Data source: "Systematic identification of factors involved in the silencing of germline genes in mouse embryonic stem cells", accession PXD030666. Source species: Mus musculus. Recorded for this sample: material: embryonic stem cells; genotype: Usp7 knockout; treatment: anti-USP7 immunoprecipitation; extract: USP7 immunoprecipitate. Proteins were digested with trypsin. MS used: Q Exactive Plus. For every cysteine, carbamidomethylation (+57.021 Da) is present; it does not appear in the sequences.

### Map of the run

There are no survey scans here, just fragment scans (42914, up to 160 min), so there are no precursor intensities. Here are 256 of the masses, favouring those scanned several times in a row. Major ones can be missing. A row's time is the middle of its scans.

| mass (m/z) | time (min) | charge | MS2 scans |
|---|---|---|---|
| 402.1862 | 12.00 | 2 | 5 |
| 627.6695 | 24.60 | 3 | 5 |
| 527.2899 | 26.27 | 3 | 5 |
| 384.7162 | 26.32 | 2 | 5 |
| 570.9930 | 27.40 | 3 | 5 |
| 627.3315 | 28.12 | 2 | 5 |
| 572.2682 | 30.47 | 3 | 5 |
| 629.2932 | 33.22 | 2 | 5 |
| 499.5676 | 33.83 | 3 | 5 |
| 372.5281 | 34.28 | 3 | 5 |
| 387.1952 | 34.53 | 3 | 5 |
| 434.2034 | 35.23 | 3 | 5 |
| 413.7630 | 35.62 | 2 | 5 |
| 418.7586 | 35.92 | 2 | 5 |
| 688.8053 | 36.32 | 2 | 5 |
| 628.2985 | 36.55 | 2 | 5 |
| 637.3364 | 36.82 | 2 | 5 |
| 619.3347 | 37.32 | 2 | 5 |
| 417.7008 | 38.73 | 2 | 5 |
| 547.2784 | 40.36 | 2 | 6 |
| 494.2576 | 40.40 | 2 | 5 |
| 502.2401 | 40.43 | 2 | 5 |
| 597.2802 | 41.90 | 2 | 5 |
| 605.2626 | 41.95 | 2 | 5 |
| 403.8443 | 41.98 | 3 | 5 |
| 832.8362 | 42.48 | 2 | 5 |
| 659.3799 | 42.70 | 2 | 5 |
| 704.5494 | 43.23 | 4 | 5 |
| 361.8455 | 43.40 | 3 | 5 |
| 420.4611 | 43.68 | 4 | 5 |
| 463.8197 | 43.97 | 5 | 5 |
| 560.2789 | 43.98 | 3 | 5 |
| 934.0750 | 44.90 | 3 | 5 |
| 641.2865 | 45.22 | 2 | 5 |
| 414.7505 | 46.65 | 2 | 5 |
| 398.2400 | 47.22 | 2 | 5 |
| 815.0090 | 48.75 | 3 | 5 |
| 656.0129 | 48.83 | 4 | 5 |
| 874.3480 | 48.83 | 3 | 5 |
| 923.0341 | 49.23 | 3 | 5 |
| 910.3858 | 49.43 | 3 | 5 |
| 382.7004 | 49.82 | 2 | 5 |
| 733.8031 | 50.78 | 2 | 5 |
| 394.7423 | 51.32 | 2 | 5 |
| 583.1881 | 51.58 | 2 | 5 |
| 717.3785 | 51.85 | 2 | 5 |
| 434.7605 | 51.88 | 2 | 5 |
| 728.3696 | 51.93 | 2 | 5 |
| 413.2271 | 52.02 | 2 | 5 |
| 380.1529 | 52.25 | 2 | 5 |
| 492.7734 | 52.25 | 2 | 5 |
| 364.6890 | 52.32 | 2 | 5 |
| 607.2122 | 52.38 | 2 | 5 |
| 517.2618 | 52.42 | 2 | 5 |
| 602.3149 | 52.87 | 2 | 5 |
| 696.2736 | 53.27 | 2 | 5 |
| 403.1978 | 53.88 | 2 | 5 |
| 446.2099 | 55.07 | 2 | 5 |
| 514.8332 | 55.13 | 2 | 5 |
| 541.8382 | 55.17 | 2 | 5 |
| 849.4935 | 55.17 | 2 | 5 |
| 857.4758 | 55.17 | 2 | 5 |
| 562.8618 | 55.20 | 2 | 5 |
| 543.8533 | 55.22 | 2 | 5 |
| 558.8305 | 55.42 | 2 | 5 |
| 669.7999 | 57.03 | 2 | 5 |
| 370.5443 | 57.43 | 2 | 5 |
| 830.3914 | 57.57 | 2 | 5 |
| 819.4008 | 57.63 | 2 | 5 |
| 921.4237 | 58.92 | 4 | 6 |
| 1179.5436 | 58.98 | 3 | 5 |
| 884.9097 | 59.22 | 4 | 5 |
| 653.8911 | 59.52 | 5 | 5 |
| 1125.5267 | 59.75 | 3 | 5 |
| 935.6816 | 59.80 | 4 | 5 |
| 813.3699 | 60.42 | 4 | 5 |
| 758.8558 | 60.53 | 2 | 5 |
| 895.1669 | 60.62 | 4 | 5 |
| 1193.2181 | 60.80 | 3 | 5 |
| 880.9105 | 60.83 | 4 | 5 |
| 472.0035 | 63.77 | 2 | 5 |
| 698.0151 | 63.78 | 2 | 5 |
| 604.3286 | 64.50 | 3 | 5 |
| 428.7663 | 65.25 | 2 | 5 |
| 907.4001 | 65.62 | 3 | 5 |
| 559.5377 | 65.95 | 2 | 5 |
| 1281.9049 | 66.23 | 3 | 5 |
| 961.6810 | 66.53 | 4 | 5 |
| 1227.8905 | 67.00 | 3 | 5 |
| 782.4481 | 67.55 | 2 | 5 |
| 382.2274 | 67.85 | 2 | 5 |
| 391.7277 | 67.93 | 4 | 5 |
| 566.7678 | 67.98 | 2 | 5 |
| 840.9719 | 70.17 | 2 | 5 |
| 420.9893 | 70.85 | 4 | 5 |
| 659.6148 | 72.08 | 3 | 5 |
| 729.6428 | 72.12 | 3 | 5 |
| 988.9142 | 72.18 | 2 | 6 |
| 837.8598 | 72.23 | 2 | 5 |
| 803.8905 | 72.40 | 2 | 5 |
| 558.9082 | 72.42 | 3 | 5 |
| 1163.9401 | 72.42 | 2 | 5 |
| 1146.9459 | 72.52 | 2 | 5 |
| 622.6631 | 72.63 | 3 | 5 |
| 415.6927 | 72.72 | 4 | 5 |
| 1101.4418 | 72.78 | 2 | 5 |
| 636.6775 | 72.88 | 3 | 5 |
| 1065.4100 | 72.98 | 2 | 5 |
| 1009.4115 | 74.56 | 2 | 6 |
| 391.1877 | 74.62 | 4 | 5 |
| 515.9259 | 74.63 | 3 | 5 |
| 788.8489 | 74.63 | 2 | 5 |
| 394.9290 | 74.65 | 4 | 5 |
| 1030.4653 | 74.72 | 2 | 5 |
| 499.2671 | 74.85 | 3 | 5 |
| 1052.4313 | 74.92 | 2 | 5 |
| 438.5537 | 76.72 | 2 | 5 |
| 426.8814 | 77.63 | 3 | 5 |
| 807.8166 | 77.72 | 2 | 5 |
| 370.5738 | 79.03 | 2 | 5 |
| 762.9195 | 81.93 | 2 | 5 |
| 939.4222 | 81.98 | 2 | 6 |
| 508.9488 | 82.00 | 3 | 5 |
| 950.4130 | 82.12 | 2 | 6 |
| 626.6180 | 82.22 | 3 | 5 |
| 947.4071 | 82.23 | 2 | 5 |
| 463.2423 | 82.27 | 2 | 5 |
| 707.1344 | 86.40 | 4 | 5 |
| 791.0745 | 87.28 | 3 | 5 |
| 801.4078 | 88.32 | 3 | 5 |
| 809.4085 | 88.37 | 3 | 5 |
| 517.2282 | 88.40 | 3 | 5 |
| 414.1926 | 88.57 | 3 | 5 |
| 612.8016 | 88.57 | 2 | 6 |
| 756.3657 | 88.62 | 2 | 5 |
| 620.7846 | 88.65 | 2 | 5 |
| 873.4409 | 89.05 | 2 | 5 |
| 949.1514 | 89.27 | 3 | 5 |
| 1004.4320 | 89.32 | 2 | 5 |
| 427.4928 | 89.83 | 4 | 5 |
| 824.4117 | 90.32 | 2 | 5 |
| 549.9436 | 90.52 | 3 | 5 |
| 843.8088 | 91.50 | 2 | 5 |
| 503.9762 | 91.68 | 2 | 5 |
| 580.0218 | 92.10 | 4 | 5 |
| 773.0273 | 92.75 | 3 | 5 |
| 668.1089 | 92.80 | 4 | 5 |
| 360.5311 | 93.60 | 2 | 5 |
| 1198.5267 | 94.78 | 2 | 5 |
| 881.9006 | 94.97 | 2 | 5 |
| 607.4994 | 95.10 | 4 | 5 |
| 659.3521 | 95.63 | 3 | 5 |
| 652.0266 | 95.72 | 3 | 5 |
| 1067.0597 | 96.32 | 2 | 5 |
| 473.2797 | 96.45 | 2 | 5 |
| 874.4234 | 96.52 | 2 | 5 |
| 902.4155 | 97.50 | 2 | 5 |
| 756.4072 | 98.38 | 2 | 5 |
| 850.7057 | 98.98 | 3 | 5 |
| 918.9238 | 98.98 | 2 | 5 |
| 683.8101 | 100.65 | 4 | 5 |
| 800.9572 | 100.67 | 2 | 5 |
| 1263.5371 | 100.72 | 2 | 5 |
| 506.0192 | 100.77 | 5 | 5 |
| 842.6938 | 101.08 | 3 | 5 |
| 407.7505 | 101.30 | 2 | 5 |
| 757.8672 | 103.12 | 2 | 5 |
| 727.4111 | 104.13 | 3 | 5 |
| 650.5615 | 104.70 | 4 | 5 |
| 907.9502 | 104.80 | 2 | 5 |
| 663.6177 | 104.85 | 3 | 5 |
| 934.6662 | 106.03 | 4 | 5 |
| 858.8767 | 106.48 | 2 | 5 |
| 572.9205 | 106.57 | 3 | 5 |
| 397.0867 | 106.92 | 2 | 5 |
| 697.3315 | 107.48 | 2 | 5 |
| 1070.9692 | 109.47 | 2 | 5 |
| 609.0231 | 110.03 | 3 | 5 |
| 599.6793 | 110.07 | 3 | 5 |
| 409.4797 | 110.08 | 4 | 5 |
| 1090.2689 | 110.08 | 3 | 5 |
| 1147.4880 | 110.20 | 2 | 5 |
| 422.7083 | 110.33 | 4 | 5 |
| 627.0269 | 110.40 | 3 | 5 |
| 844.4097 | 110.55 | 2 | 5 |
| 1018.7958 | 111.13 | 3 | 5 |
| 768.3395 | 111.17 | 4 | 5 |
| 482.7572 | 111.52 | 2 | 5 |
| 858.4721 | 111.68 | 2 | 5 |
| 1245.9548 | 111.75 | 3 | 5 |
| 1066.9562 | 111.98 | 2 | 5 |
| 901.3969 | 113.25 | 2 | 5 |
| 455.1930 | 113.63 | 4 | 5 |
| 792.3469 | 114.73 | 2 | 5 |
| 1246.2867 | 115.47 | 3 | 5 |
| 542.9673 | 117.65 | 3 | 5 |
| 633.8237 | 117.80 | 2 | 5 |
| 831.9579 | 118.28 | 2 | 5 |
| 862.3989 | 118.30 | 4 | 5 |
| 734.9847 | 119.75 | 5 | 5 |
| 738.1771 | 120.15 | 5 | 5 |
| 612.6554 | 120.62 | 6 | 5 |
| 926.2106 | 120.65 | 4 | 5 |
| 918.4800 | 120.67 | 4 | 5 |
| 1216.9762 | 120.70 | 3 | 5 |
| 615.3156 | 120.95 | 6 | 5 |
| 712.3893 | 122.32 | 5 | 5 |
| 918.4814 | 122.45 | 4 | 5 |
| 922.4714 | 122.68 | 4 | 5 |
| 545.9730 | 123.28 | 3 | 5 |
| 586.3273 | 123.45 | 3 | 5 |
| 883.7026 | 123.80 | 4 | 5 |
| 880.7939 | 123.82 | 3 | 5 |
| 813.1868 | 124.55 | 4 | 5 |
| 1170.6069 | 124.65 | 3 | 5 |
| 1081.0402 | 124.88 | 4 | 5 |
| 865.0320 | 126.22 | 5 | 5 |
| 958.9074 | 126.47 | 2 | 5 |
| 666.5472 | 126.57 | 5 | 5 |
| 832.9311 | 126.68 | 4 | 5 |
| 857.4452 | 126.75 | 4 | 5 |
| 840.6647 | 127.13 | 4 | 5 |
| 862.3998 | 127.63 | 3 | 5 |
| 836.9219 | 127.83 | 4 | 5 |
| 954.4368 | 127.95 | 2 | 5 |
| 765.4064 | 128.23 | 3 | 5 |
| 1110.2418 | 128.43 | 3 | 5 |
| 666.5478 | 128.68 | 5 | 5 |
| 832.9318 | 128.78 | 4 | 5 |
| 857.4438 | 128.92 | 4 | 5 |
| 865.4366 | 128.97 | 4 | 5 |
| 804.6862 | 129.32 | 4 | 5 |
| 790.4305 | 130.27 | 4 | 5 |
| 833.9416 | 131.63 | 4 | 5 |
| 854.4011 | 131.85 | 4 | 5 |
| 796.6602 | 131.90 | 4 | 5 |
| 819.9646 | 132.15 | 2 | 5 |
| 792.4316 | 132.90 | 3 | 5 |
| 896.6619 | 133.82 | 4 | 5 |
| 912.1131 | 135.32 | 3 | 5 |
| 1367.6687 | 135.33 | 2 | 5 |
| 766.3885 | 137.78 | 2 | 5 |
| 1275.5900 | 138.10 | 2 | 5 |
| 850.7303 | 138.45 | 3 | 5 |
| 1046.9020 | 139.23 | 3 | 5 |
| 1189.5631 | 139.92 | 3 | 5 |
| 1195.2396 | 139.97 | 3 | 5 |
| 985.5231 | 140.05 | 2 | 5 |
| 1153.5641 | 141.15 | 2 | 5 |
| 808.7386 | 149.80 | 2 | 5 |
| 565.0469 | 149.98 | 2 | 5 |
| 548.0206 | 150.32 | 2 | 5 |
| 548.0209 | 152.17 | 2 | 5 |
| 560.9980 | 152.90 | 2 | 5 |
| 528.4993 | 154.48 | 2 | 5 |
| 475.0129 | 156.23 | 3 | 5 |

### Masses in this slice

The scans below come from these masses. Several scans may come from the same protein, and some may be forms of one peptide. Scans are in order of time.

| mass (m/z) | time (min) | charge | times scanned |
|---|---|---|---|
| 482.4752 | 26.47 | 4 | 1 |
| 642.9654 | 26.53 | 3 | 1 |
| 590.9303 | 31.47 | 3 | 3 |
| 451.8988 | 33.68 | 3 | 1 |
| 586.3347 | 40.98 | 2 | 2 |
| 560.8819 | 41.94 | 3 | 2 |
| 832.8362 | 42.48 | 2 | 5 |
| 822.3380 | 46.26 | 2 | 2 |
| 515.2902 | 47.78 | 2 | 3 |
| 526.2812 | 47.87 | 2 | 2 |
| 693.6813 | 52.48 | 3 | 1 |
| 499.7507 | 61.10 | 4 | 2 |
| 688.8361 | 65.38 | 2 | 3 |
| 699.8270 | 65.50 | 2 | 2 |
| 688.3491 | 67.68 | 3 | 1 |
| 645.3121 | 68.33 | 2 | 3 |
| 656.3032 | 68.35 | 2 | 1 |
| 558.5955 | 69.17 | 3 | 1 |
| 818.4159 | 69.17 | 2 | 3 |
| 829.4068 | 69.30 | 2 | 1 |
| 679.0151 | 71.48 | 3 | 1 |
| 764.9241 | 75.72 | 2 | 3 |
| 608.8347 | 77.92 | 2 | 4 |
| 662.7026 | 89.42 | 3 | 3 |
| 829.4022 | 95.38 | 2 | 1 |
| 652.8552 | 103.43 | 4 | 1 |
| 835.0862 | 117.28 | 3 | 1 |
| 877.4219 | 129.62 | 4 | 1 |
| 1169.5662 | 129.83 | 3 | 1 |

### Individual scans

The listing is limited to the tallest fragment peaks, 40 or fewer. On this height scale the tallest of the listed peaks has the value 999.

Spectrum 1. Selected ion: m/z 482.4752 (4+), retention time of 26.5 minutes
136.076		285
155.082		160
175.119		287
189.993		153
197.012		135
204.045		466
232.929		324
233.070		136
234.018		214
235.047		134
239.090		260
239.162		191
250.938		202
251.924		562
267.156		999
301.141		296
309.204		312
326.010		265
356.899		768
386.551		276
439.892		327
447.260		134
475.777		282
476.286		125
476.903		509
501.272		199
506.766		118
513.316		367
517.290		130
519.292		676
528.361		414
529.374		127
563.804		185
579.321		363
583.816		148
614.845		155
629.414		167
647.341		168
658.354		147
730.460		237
Assignments:
175.119 y1
528.361 y4
629.414 y5
730.460 y6
447.260 y7^2
475.777 y8^2
519.292 y9^2
583.816 y10^2
136.076 imm Y
Leading candidate: GADNDGSGSESGYTTPKKR (90%)

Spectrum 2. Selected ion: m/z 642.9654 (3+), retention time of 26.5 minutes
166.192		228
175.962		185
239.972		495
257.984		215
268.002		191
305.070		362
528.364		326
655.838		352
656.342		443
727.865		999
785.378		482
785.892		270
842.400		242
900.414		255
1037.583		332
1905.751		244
Assignments:
528.364 y4
655.838 y12^2
727.865 y14^2
785.378 y15^2
842.400 y16^2
656.342 y12^2 M+1
Leading candidate: GADNDGSGSESGYTTPKKR (90%)

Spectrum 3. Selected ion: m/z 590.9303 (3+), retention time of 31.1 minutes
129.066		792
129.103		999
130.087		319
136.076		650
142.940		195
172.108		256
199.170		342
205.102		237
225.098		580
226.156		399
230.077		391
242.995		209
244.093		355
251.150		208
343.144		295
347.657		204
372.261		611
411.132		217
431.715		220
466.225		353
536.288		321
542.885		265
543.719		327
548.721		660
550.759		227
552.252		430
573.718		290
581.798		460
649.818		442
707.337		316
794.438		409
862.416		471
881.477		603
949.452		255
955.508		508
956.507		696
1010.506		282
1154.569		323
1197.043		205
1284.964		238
Relative to scan 2, the neutral mass is about 156.11 Da lighter. Moved by the same mass, divided by the ion's charge: scan 2's y4 to 372.261 (y3 here), y14^2 to 649.818 (y13^2 here), y15^2 to 707.337 (y14^2 here).
Assignments:
372.261 y3
794.438 y7
881.477 y8
1010.506 y9
1154.569 y11
649.818 y13^2
707.337 y14^2
129.066 b2
244.093 b3
129.103 y1-H2O
130.087 y1-NH3
136.076 imm Y
Leading candidate: GADNDGSGSESGYTTPKK (99%)

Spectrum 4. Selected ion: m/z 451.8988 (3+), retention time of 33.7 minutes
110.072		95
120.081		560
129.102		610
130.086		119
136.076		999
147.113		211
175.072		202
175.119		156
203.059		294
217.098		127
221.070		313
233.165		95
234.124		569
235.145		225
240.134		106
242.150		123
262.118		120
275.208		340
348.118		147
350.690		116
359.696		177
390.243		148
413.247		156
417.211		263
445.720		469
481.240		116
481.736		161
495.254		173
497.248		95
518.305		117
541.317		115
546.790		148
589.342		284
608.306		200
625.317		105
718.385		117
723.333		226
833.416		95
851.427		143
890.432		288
Assignments:
147.113 y1
275.208 y2
608.306 y5
723.333 y6
851.427 y7
546.790 y9^2
262.118 b2
833.416 b7
417.211 b7^2
129.102 y1-H2O
130.086 y1-NH3
481.240 y8-H2O^2
481.736 y8-NH3^2
234.124 a2
120.081 imm F
Leading candidate: NFIQKN[+0.9840]SMDKK (99%)

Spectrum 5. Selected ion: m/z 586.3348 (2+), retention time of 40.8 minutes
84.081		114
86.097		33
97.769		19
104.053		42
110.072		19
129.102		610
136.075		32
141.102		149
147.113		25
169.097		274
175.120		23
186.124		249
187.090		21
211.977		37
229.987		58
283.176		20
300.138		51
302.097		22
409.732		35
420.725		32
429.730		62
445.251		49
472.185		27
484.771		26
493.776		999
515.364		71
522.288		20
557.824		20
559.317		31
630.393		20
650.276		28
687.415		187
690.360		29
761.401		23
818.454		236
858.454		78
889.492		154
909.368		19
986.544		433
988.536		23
Assignments:
147.113 y1
515.364 y4
630.393 y5
687.415 y6
818.454 y7
409.732 y7^2
889.492 y8
445.251 y8^2
986.544 y9
493.776 y9^2
557.824 y10^2
186.124 b2
283.176 b3
129.102 y1-H2O
484.771 y9-H2O^2
169.097 b2-NH3
300.138 int(PAM)
472.185 int(PAMGD)
84.081 imm K-NH3
86.097 imm L/I
104.053 imm M
Leading candidate: GKPAMGDVLRK (99%)

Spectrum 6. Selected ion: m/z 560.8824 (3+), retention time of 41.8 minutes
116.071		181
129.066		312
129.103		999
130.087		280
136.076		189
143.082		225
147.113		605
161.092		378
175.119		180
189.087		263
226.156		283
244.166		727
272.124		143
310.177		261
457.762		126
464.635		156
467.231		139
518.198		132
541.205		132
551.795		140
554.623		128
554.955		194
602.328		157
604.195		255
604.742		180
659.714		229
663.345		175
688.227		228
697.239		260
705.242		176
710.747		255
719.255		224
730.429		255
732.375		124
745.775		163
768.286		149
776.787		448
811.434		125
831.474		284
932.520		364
Assignments:
147.113 y1
244.166 y2
604.742 y12^2
776.787 y15^2
518.198 y15^3
129.066 b2
129.103 y1-H2O
130.087 y1-NH3
226.156 y2-H2O
136.076 imm Y
Leading candidate: GADNDGSGSESGYTTPK, carrying a calcium ion in place of two protons (+37.947 Da) at an undetermined site (40%)

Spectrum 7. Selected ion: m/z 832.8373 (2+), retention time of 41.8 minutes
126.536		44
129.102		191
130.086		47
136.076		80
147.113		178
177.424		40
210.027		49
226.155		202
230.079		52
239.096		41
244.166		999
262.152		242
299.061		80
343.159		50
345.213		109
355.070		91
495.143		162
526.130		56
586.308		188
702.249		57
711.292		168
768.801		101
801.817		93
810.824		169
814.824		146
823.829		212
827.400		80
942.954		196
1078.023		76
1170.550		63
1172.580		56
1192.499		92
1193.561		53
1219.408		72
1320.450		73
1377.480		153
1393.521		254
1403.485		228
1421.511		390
Assignments:
147.113 y1
244.166 y2
345.213 y3
768.801 y15^2
495.143 b5
1219.408 b13
1320.450 b14
1421.511 b15
129.102 y1-H2O
130.086 y1-NH3
226.155 y2-H2O
1403.485 b15-H2O
823.829 parent-H2O^2
230.079 int(ND)
136.076 imm Y
Leading candidate: GADNDGSGSESGYTTPK and a sodium ion in place of a proton (+21.982 Da), position not fixed by the fragments (40%)

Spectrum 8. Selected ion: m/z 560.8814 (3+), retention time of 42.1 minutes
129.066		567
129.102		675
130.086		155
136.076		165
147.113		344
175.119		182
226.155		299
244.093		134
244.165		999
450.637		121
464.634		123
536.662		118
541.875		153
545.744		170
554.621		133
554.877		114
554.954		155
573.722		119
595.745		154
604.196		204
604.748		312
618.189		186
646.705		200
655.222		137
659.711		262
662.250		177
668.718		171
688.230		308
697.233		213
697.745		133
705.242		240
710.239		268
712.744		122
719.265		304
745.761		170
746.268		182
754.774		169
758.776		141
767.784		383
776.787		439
Assignments:
147.113 y1
244.165 y2
604.748 y12^2
662.250 y13^2
776.787 y15^2
541.875 y16^3
129.066 b2
244.093 b3
129.102 y1-H2O
130.086 y1-NH3
226.155 y2-H2O
767.784 y15-H2O^2
554.877 parent-H2O^3
136.076 imm Y
Leading candidate: GADNDGSGSESGYTTPK plus a calcium ion in place of two protons (+37.947 Da), site not determined (40%)

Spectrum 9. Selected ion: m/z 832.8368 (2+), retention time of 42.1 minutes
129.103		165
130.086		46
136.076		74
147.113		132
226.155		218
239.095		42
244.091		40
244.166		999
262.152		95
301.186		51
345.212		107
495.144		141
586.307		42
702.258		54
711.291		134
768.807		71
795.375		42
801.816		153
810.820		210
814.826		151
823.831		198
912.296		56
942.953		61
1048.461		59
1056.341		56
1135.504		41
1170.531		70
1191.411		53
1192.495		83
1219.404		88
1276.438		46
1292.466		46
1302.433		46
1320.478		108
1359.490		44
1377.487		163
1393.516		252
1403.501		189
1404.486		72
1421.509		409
Assignments:
147.113 y1
244.166 y2
345.212 y3
1048.461 y10
1135.504 y11
1192.495 y12
711.291 y14^2
768.807 y15^2
244.091 b3
912.296 b10
1056.341 b12
1219.404 b13
1320.478 b14
1421.509 b15
129.103 y1-H2O
130.086 y1-NH3
226.155 y2-H2O
1302.433 b14-H2O
1403.501 b15-H2O
1404.486 b15-NH3
1191.411 a13
1292.466 a14
1393.516 a15
823.831 parent-H2O^2
136.076 imm Y
Leading candidate: GADNDGSGSESGYTTPK plus a sodium ion in place of a proton (+21.982 Da), site not determined (90%)

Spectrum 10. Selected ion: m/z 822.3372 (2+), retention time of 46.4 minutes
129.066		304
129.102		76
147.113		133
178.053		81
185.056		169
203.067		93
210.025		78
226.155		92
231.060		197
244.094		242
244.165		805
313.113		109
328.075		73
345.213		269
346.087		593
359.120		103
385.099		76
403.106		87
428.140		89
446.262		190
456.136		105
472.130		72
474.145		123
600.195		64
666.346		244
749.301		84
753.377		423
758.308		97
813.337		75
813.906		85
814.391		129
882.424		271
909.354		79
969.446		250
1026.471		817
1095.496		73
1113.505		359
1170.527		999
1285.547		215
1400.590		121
Relative to scan 9, the neutral mass is about 21.00 Da lighter. Shared peaks include scan 9's b3, y1, y2 and y3. Moved by the same mass, divided by the ion's charge: that scan's y15^2 to 758.308.
Assignments:
147.113 y1
244.165 y2
345.213 y3
446.262 y4
666.346 y6
753.377 y7
882.424 y8
969.446 y9
1026.471 y10
1113.505 y11
1170.527 y12
1285.547 y13
1400.590 y14
758.308 y15^2
129.066 b2
244.094 b3
359.120 b4
474.145 b5
129.102 y1-H2O
226.155 y2-H2O
1095.496 y11-H2O
749.301 y15-H2O^2
456.136 b5-H2O
600.195 b7-H2O
813.337 parent-H2O^2
203.067 int(DN[+0.9840]-CO)
231.060 int(DN[+0.9840])
346.087 int(DN[+0.9840]D)
Leading candidate: GADN[+0.9840]DGSGSESGYTTPK (99%)

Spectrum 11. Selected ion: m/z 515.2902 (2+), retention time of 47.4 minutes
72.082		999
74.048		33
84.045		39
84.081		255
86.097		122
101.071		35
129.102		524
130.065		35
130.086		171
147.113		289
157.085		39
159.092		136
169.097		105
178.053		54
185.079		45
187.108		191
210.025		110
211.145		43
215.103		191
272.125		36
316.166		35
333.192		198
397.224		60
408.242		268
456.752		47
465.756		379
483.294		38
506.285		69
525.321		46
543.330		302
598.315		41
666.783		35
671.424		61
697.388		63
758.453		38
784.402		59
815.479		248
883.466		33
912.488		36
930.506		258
Assignments:
147.113 y1
333.192 y2
543.330 y4
671.424 y5
758.453 y6
815.479 y7
408.242 y7^2
930.506 y8
465.756 y8^2
215.103 b2
272.125 b3
697.388 b7
883.466 b8
129.102 y1-H2O
130.086 y1-NH3
316.166 y2-NH3
525.321 y4-H2O
912.488 y8-H2O
456.752 y8-H2O^2
187.108 a2
506.285 parent-H2O^2
211.145 int(PI)
397.224 int(PIW)
72.082 imm V
84.081 imm K-NH3
86.097 imm L/I
159.092 imm W
Leading candidate: VDGSKPIWK (99%)

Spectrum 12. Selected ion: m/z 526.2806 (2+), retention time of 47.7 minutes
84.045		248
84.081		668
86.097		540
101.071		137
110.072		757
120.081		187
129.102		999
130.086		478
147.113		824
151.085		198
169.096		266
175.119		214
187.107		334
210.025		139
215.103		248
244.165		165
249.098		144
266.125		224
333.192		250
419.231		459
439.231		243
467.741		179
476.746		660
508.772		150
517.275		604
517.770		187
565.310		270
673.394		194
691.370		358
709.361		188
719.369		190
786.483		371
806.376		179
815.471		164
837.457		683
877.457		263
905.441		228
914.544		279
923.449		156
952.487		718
Assignments: nothing assigned
Leading candidate: no reliable match

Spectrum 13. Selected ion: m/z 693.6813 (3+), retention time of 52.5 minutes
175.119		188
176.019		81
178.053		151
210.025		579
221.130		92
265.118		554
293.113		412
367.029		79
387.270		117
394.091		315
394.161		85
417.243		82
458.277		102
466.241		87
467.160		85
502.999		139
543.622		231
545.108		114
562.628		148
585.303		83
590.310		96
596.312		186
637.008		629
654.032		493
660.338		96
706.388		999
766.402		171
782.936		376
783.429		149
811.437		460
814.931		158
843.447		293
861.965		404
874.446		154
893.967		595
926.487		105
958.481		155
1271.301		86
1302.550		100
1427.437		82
Assignments:
175.119 y1
387.270 y3
874.446 y8
766.402 y15^2
814.931 y16^2
843.447 y17^2
562.628 y17^3
893.967 y18^2
596.312 y18^3
958.481 y19^2
293.113 b2
394.161 b3
782.936 y16-CH4SO^2
811.437 y17-CH4SO^2
861.965 y18-CH4SO^2
926.487 y19-CH4SO^2
265.118 a2
Leading candidate: YETGPGGTSR[+14.0157]GKPAM[+15.9949]GDVLR (25%); else YETGPGGTSRGK[+14.0157]PAM[+15.9949]GDVLR (10%)

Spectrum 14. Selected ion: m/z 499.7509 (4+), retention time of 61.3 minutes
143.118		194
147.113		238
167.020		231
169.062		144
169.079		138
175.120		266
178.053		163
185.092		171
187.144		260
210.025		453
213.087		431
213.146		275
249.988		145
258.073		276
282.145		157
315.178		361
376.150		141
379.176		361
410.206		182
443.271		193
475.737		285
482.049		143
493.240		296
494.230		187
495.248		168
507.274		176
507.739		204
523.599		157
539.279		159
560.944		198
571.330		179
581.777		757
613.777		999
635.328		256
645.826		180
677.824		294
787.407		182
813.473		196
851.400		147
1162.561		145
Assignments:
175.120 y1
379.176 y3
507.274 y4
635.328 y5
851.400 y7
507.739 y8^2
613.777 y10^2
677.824 y11^2
523.599 y13^3
315.178 y3-CH4SO
443.271 y4-CH4SO
571.330 y5-CH4SO
787.407 y7-CH4SO
475.737 y8-CH4SO^2
581.777 y10-CH4SO^2
645.826 y11-CH4SO^2
169.062 b2-NH3
282.145 b3-NH3
410.206 b4-H2O
495.248 parent-H2O^4
376.150 int(PDY)
Leading candidate: QGLETLKPDYSEQKGM[+15.9949]R (99%)

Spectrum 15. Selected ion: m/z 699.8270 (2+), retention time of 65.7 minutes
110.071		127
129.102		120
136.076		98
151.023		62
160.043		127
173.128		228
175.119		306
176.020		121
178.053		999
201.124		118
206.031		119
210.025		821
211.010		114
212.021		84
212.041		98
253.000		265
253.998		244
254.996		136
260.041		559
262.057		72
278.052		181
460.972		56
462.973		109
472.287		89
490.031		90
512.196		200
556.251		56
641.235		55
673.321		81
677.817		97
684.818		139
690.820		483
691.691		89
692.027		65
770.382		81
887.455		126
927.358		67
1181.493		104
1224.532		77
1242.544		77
Assignments:
175.119 y1
472.287 y4
887.455 y8
556.251 y10^2
201.124 b2
512.196 b5
641.235 b6
927.358 b9
1224.532 b12
1181.493 y11-NH3
173.128 a2
690.820 parent-H2O^2
Leading candidate: SLSSDEATNPISR + a sodium ion in place of a proton (+21.982 Da) (site open) (90%)

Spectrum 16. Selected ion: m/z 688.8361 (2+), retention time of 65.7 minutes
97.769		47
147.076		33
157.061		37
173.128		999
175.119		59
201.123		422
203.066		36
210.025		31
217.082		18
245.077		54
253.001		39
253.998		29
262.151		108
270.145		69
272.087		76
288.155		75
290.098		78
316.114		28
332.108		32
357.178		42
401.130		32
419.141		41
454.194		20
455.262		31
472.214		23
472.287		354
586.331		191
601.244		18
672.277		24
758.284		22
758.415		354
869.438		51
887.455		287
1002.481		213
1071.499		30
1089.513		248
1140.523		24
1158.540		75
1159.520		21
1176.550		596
Relative to scan 15, this peptide measures about 21.98 Da lighter. The peaks in common include that scan's b2, y1, y4 and y8.
Assignments:
175.119 y1
262.151 y2
472.287 y4
586.331 y5
758.415 y7
887.455 y8
1002.481 y9
1089.513 y10
1176.550 y11
201.123 b2
288.155 b3
455.262 y4-NH3
869.438 y8-H2O
1071.499 y10-H2O
1158.540 y11-H2O
1159.520 y11-NH3
270.145 b3-H2O
357.178 b4-H2O
601.244 b6-H2O
672.277 b7-H2O
173.128 a2
203.066 int(SD)
217.082 int(DE-CO)
245.077 int(DE)
272.087 int(SSD-H2O)
290.098 int(SSD)
316.114 int(DEA)
332.108 int(SDE)
419.141 int(SSDE)
Leading candidate: SLSSDEATNPISR (99%)

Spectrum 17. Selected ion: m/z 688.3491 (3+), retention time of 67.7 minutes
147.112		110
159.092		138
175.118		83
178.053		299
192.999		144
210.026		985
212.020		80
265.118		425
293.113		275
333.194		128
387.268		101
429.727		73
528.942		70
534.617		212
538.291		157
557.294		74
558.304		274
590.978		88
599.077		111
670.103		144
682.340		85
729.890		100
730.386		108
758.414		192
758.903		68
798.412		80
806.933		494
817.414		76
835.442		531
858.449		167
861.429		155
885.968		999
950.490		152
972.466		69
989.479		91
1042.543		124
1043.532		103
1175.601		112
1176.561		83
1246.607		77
Assignments:
175.118 y1
387.268 y3
858.449 y8
429.727 y8^2
729.890 y14^2
758.414 y15^2
806.933 y16^2
835.442 y17^2
557.294 y17^3
885.968 y18^2
590.978 y18^3
950.490 y19^2
293.113 b2
798.412 y16-NH3^2
265.118 a2
682.340 parent-H2O^3
730.386 y14^2 M+1
Leading candidate: YETGPGGTSR[+14.0157]GKPAMGDVLR (25%); else YETGPGGTSRGK[+14.0157]PAMGDVLR (10%)

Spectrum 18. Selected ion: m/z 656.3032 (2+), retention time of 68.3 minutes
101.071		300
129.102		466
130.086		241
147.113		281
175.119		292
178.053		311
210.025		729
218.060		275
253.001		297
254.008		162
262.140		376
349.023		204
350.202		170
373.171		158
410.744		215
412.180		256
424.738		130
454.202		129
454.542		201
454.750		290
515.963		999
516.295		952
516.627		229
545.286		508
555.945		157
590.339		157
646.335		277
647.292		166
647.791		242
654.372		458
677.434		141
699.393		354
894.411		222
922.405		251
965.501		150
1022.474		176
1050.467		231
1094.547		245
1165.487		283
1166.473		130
Assignments: nothing assigned
Leading candidate: not identified

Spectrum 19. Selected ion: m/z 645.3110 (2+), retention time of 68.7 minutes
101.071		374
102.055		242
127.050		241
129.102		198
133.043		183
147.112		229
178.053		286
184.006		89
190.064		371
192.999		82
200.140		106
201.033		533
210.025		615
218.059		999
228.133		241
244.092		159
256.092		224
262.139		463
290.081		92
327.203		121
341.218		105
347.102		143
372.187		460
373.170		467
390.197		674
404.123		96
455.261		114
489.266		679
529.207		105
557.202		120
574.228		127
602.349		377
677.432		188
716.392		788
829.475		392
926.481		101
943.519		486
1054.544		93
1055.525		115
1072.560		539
Assignments:
147.112 y1
262.139 y2
390.197 y3
489.266 y4
602.349 y5
716.392 y6
829.475 y7
943.519 y8
1072.560 y9
218.059 b2
347.102 b3
574.228 b5
129.102 y1-H2O
372.187 y3-H2O
373.170 y3-NH3
1054.544 y9-H2O
1055.525 y9-NH3
557.202 b5-NH3
190.064 a2
200.140 int(NL-CO)
228.133 int(NL)
244.092 int(EN)
290.081 int(CE)
327.203 int(NLV)
341.218 int(LNL)
404.123 int(CEN)
455.261 int(NLNL)
101.071 imm Q
102.055 imm E
133.043 imm C(cam)
Leading candidate: GCENLNLVQDK (99%)

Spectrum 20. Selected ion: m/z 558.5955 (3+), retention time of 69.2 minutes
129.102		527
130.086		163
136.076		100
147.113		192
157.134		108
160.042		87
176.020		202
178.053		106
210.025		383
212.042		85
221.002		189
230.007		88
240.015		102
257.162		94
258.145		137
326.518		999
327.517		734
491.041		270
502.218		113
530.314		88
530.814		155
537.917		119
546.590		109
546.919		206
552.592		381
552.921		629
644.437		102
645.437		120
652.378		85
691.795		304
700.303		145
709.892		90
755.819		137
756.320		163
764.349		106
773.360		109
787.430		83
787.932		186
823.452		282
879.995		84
Assignments:
147.113 y1
773.360 y13^2
700.303 b12^2
764.349 b13^2
129.102 y1-H2O
130.086 y1-NH3
257.162 y2-H2O
258.145 y2-NH3
502.218 b9-NH3^2
691.795 b12-NH3^2
755.819 b13-NH3^2
552.592 parent-H2O^3
552.921 parent-NH3^3
136.076 imm Y
756.320 b13-NH3^2 M+1
Leading candidate: QGLETLKPDYSEQK plus a calcium ion in place of two protons (+37.947 Da), site not determined (40%)

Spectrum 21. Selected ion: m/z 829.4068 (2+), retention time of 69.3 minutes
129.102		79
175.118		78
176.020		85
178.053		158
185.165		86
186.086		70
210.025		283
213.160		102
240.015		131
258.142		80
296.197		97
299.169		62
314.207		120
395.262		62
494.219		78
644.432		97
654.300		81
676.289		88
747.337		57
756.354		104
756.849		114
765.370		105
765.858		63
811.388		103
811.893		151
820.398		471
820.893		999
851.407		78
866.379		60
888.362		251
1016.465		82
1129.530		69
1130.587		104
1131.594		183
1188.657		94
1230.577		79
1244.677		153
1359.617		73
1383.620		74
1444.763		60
Assignments:
654.300 y5
888.362 y7
1016.465 y8
1129.530 y9
1230.577 y10
1359.617 y11
765.370 y13^2
186.086 b2
299.169 b3
1383.620 b12
756.354 b13^2
129.102 y1-H2O
258.142 y2-NH3
756.849 y13-NH3^2
747.337 b13-H2O^2
820.398 parent-H2O^2
820.893 parent-NH3^2
Leading candidate: QGLETLKPDYSEQK + a sodium ion in place of a proton (+21.982 Da) (site open) (90%)

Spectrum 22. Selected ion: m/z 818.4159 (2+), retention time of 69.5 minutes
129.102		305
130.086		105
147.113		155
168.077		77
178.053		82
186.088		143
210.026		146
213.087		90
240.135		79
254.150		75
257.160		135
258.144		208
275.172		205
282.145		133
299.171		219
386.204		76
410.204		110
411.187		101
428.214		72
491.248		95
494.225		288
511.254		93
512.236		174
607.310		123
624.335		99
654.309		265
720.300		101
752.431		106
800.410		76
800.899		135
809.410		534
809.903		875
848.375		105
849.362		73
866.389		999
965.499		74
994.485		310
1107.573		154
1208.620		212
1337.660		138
Against scan 21, the neutral mass is about 21.98 Da lighter. Recurring here: that scan's b2, b3 and y5. Moved by the same mass: scan 21's y7 to 866.389, y8 to 994.485, y9 to 1107.573, y10 to 1208.620, y11 to 1337.660.
Assignments:
147.113 y1
275.172 y2
491.248 y4
654.309 y5
866.389 y7
994.485 y8
1107.573 y9
1208.620 y10
1337.660 y11
186.088 b2
299.171 b3
428.214 b4
129.102 y1-H2O
130.086 y1-NH3
257.160 y2-H2O
258.144 y2-NH3
386.204 y3-H2O
848.375 y7-H2O
849.362 y7-NH3
168.077 b2-H2O
282.145 b3-NH3
410.204 b4-H2O
411.187 b4-NH3
511.254 b5-H2O
512.236 b5-NH3
624.335 b6-H2O
752.431 b7-H2O
965.499 b9-NH3
809.410 parent-H2O^2
809.903 parent-NH3^2
213.087 int(PD)
Leading candidate: QGLETLKPDYSEQK (99%)

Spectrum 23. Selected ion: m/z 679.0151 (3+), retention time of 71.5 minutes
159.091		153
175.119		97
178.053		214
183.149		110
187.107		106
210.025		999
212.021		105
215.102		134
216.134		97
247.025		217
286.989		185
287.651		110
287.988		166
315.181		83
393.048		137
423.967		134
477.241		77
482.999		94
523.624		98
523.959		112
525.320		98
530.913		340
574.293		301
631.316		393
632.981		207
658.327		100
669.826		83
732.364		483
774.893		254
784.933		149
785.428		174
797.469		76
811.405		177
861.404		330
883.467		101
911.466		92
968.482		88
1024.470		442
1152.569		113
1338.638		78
Compared with scan 11, this peptide measures about 1005.46 Da heavier. Shared peaks include scan 11's b2 and b8. Shifted by that mass, divided by the ion's charge: that scan's y1 to 1152.569 (y11 here), y2 to 1338.638 (y12 here), y8^2 to 968.482 (y18^2 here).
Assignments:
175.119 y1
477.241 y5
574.293 y6
287.651 y6^2
631.316 y7
732.364 y8
861.404 y9
1024.470 y10
1152.569 y11
1338.638 y12
669.826 y12^2
774.893 y14^2
968.482 y18^2
215.102 b2
883.467 b8
187.107 a2
216.134 int(SK)
315.181 int(WK)
525.320 int(KPIW)
159.091 imm W
Leading candidate: VDGSKPIWKYETGPGGTSR (99%)

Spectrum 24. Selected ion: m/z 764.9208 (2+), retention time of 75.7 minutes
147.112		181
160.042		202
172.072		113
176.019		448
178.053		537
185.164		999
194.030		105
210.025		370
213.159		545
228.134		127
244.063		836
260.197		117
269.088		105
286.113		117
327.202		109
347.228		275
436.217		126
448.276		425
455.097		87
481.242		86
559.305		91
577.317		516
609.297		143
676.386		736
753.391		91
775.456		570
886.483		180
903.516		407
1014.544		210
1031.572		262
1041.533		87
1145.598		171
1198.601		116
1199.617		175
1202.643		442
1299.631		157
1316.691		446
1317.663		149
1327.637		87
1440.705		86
Assignments:
147.112 y1
260.197 y2
347.228 y3
448.276 y4
577.317 y5
676.386 y6
775.456 y7
903.516 y8
1031.572 y9
1202.643 y11
1316.691 y12
213.159 b2
327.202 b3
559.305 y5-H2O
886.483 y8-NH3
1014.544 y9-NH3
481.242 b5-NH3
609.297 b6-NH3
185.164 a2
172.072 int(NG)
228.134 int(LN)
286.113 int(NGN)
Leading candidate: VLNGNQQVVETSLK (99%)

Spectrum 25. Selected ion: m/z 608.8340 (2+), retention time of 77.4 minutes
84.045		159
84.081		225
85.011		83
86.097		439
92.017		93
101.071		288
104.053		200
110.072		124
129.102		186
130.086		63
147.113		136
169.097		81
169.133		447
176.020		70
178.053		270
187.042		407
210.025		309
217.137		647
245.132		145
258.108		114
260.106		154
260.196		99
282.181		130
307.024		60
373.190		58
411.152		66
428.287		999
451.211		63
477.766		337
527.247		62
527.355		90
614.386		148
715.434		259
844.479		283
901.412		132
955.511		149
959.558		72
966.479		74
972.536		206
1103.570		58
Assignments:
147.113 y1
260.196 y2
428.287 y4
527.355 y5
614.386 y6
715.434 y7
844.479 y8
972.536 y9
1103.570 y10
245.132 b2
373.190 b3
129.102 y1-H2O
130.086 y1-NH3
955.511 y9-NH3
477.766 y9-H2O^2
217.137 a2
169.097 int(PA)
258.108 int(QE)
260.106 int(MQ)
282.181 int(PAL)
84.045 imm E-H2O
84.081 imm K-NH3
86.097 imm L/I
101.071 imm Q
104.053 imm M
Leading candidate: IMQETSVPALK (99%)

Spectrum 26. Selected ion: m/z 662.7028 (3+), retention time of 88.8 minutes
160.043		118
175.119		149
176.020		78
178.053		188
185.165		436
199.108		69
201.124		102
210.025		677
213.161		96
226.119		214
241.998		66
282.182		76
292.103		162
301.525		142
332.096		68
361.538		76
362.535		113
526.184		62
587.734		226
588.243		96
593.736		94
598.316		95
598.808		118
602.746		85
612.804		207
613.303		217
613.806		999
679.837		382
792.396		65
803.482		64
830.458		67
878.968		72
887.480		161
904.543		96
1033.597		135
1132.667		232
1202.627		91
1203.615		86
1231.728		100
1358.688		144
Assignments:
904.543 y8
1033.597 y9
1132.667 y10
1231.728 y11
830.458 y15^2
887.480 y16^2
213.161 b2
878.968 y16-NH3^2
185.165 a2
Leading candidate: VLNGN[+0.9840]QQVVETSLKQTVK (50%); else VLN[+0.9840]GNQQVVETSLKQTVK (25%); else VLNGNQ[+0.9840]QVVETSLKQTVK (10%); else VLNGNQQ[+0.9840]VVETSLKQTVK (5%)

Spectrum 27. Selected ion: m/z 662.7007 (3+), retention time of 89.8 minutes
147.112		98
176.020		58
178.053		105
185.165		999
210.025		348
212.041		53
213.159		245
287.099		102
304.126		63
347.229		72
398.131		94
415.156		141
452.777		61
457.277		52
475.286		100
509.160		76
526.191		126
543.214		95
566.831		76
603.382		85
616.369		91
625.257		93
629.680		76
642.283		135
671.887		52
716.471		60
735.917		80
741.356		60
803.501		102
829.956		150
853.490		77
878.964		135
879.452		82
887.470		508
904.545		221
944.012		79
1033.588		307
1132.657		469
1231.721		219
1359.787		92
Assignments:
147.112 y1
347.229 y3
475.286 y4
603.382 y5
716.471 y6
803.501 y7
904.545 y8
452.777 y8^2
1033.588 y9
1132.657 y10
566.831 y10^2
1231.721 y11
616.369 y11^2
1359.787 y12
829.956 y15^2
887.470 y16^2
944.012 y17^2
629.680 y17^3
213.159 b2
457.277 y4-H2O
671.887 y12-NH3^2
735.917 y13-NH3^2
878.964 y16-NH3^2
185.165 a2
287.099 int(N[+0.9840]GN)
415.156 int(N[+0.9840]GNQ)
Leading candidate: VLN[+0.9840]GNQQVVETSLKQTVK (98%)

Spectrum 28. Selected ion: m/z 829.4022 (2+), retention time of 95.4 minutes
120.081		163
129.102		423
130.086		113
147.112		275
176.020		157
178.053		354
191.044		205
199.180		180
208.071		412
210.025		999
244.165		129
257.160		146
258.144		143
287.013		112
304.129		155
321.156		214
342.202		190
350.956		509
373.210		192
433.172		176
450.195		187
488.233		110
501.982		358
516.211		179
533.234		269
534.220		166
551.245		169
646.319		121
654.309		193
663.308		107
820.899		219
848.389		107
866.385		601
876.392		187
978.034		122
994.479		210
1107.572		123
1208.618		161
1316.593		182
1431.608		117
Assignments: nothing assigned
Leading candidate: no confident match

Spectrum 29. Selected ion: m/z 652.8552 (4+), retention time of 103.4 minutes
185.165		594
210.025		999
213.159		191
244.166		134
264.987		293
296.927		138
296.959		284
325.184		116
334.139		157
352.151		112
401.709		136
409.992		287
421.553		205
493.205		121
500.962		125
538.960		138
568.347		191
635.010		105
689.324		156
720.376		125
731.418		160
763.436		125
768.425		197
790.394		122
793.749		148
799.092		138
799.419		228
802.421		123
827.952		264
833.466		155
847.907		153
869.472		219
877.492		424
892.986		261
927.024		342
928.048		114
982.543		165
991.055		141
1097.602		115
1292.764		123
Assignments:
768.425 y7
763.436 y14^2
827.952 y15^2
877.492 y16^2
927.024 y17^2
991.055 y18^2
799.092 y22^3
213.159 b2
982.543 y18-NH3^2
185.165 a2
799.419 y22^3 M+1
Leading candidate: VLN[+0.9840]GNQQVVETSLKQTVKTSTFGK with an M+1 precursor (75%); else VLNGN[+0.9840]QQVVETSLKQTVKTSTFGK with an M+1 precursor (10%)

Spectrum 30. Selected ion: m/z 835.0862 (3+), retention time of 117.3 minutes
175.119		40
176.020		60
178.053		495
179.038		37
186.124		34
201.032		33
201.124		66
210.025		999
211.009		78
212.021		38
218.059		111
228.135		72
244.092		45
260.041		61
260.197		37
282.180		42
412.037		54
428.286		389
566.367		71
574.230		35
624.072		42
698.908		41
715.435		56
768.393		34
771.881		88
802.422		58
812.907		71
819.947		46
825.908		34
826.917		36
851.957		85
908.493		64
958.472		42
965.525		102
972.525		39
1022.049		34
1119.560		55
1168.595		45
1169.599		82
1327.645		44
Compared with scan 25, this peptide measures about 1286.58 Da heavier. Recurring here: scan 25's y2, y4, y7 and y9.
Assignments:
260.197 y2
428.286 y4
715.435 y7
972.525 y9
1119.560 y10
802.422 y14^2
851.957 y15^2
908.493 y16^2
965.525 y17^2
1022.049 y18^2
218.059 b2
574.230 b5
282.180 int(PAL)
Leading candidate: GCENLNLVQDKIM[+15.9949]QETSVPALK (99%)

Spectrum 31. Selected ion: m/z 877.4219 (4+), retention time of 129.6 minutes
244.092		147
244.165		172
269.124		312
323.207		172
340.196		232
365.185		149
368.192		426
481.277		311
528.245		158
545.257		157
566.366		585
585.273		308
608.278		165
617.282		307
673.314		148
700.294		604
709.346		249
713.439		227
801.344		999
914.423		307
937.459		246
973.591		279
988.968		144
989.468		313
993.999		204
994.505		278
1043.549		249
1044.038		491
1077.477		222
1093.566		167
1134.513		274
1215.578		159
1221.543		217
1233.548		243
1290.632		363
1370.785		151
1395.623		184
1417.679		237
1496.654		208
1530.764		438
Assignments:
365.185 y3
528.245 y4
585.273 y5
700.294 y6
801.344 y7
914.423 y8
1134.513 y10
1221.543 y11
1496.654 y14
988.968 y19^2
673.314 b7
1233.548 b12
617.282 b12^2
1417.679 b14
709.346 b14^2
1530.764 b15
608.278 b12-H2O^2
269.124 int(PNG)
368.192 int(PNGV)
481.277 int(PNGVI)
989.468 y19^2 M+1
Leading candidate: SGETQAVDKTDTIAIPNGVITSSSGYITN[+0.9840]GYMSK (90%)

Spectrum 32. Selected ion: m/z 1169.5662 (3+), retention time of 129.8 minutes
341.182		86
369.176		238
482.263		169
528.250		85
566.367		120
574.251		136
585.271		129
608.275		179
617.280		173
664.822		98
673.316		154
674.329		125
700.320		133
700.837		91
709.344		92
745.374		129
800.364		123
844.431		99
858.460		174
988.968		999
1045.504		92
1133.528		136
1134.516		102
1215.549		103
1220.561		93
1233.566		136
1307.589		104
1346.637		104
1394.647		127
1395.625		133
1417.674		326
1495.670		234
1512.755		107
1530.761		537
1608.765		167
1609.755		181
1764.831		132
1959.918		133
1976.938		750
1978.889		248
The same neutral mass as scan 31, in a different charge state and at about the same time. A modification may sit on another residue here, which would move the fragments between the two sites. Shared peaks include scan 31's b12, b12^2, b14, b14^2, b15, y4, y5 and y19^2.
Assignments:
528.250 y4
585.271 y5
800.364 y7
1133.528 y10
1220.561 y11
1307.589 y12
1394.647 y13
1495.670 y14
1608.765 y15
1764.831 y17
1976.938 y19
988.968 y19^2
1045.504 y20^2
574.251 b6
673.316 b7
1233.566 b12
617.280 b12^2
1346.637 b13
1417.674 b14
709.344 b14^2
1530.761 b15
1959.918 y19-NH3
1215.549 b12-H2O
608.275 b12-H2O^2
664.822 b13-H2O^2
700.837 b14-NH3^2
1512.755 b15-H2O
369.176 int(PN[+0.9840]GV)
482.263 int(PN[+0.9840]GVI)
1609.755 y15 M+1
Leading candidate: SGETQAVDKTDTIAIPN[+0.9840]GVITSSSGYITNGYMSK (85%)

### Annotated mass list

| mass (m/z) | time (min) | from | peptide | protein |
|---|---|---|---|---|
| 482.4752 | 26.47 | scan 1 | GADNDGSGSESGYTTPKKR | Nufip2 |
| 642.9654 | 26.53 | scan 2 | GADNDGSGSESGYTTPKKR | Nufip2 |
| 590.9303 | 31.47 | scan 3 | GADNDGSGSESGYTTPKK | Nufip2 |
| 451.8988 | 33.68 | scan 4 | NFIQKN[+0.9840]SMDKK | Nufip2 |
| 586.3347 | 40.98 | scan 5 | GKPAMGDVLRK | Nufip2 |
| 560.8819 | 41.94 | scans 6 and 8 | GADNDGSGSESGYTTPK + a calcium ion in place of two protons (+37.947 Da) (site open) (only a guess) | Nufip2, if the peptide is right |
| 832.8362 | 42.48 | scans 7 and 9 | GADNDGSGSESGYTTPK, carrying a sodium ion in place of a proton (+21.982 Da) at an undetermined site | Nufip2 |
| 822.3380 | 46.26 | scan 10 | GADN[+0.9840]DGSGSESGYTTPK | Nufip2 |
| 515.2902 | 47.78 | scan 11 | VDGSKPIWK | Nufip2 |
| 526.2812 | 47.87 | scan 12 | no label | - |
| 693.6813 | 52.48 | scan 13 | YETGPGGTSR[+14.0157]GKPAM[+15.9949]GDVLR (only a guess) | Nufip2, if the peptide is right |
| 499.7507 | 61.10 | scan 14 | QGLETLKPDYSEQKGM[+15.9949]R | Nufip2 |
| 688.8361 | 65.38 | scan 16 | SLSSDEATNPISR | Nufip2 |
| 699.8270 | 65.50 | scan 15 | SLSSDEATNPISR plus a sodium ion in place of a proton (+21.982 Da), site not determined | Nufip2 |
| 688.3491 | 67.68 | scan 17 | YETGPGGTSR[+14.0157]GKPAMGDVLR (only a guess) | Nufip2, if the peptide is right |
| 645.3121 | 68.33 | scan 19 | GCENLNLVQDK | Nufip2 |
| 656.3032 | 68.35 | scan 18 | no label | - |
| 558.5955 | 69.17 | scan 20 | QGLETLKPDYSEQK + a calcium ion in place of two protons (+37.947 Da) (site open) (only a guess) | Nufip2, if the peptide is right |
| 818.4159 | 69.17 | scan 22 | QGLETLKPDYSEQK | Nufip2 |
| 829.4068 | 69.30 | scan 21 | QGLETLKPDYSEQK + a sodium ion in place of a proton (+21.982 Da) (site open) | Nufip2 |
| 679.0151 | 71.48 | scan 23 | VDGSKPIWKYETGPGGTSR | Nufip2 |
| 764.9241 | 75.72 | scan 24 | VLNGNQQVVETSLK | Nufip2 |
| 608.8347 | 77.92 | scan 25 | IMQETSVPALK | Nufip2 |
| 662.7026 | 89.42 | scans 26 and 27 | VLN[+0.9840]GNQQVVETSLKQTVK | Nufip2 |
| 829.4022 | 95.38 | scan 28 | no label | - |
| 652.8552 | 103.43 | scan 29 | VLN[+0.9840]GNQQVVETSLKQTVKTSTFGK with an M+1 precursor (uncertain) | Nufip2 |
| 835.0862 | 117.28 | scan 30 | GCENLNLVQDKIM[+15.9949]QETSVPALK | Nufip2 |
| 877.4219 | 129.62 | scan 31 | SGETQAVDKTDTIAIPNGVITSSSGYITN[+0.9840]GYMSK | Nufip2 |
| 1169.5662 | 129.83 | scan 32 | SGETQAVDKTDTIAIPN[+0.9840]GVITSSSGYITNGYMSK | Nufip2 |

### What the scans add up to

- Scans 1, 2, 3, 4, 5, 9, 10, 11, 14, 15, 16, 19, 21, 22, 23, 24, 25, 26, 27, 29, 30, 31 and 32: 17 peptides of FMR1-interacting protein NUFIP2 (Nufip2, Q5F2E7). These scans cover residues 111-147, 154-164, 173-225 and 234-302 of its 692 residues. Scans 6, 7, 8, 13, 17 and 20 may belong here too.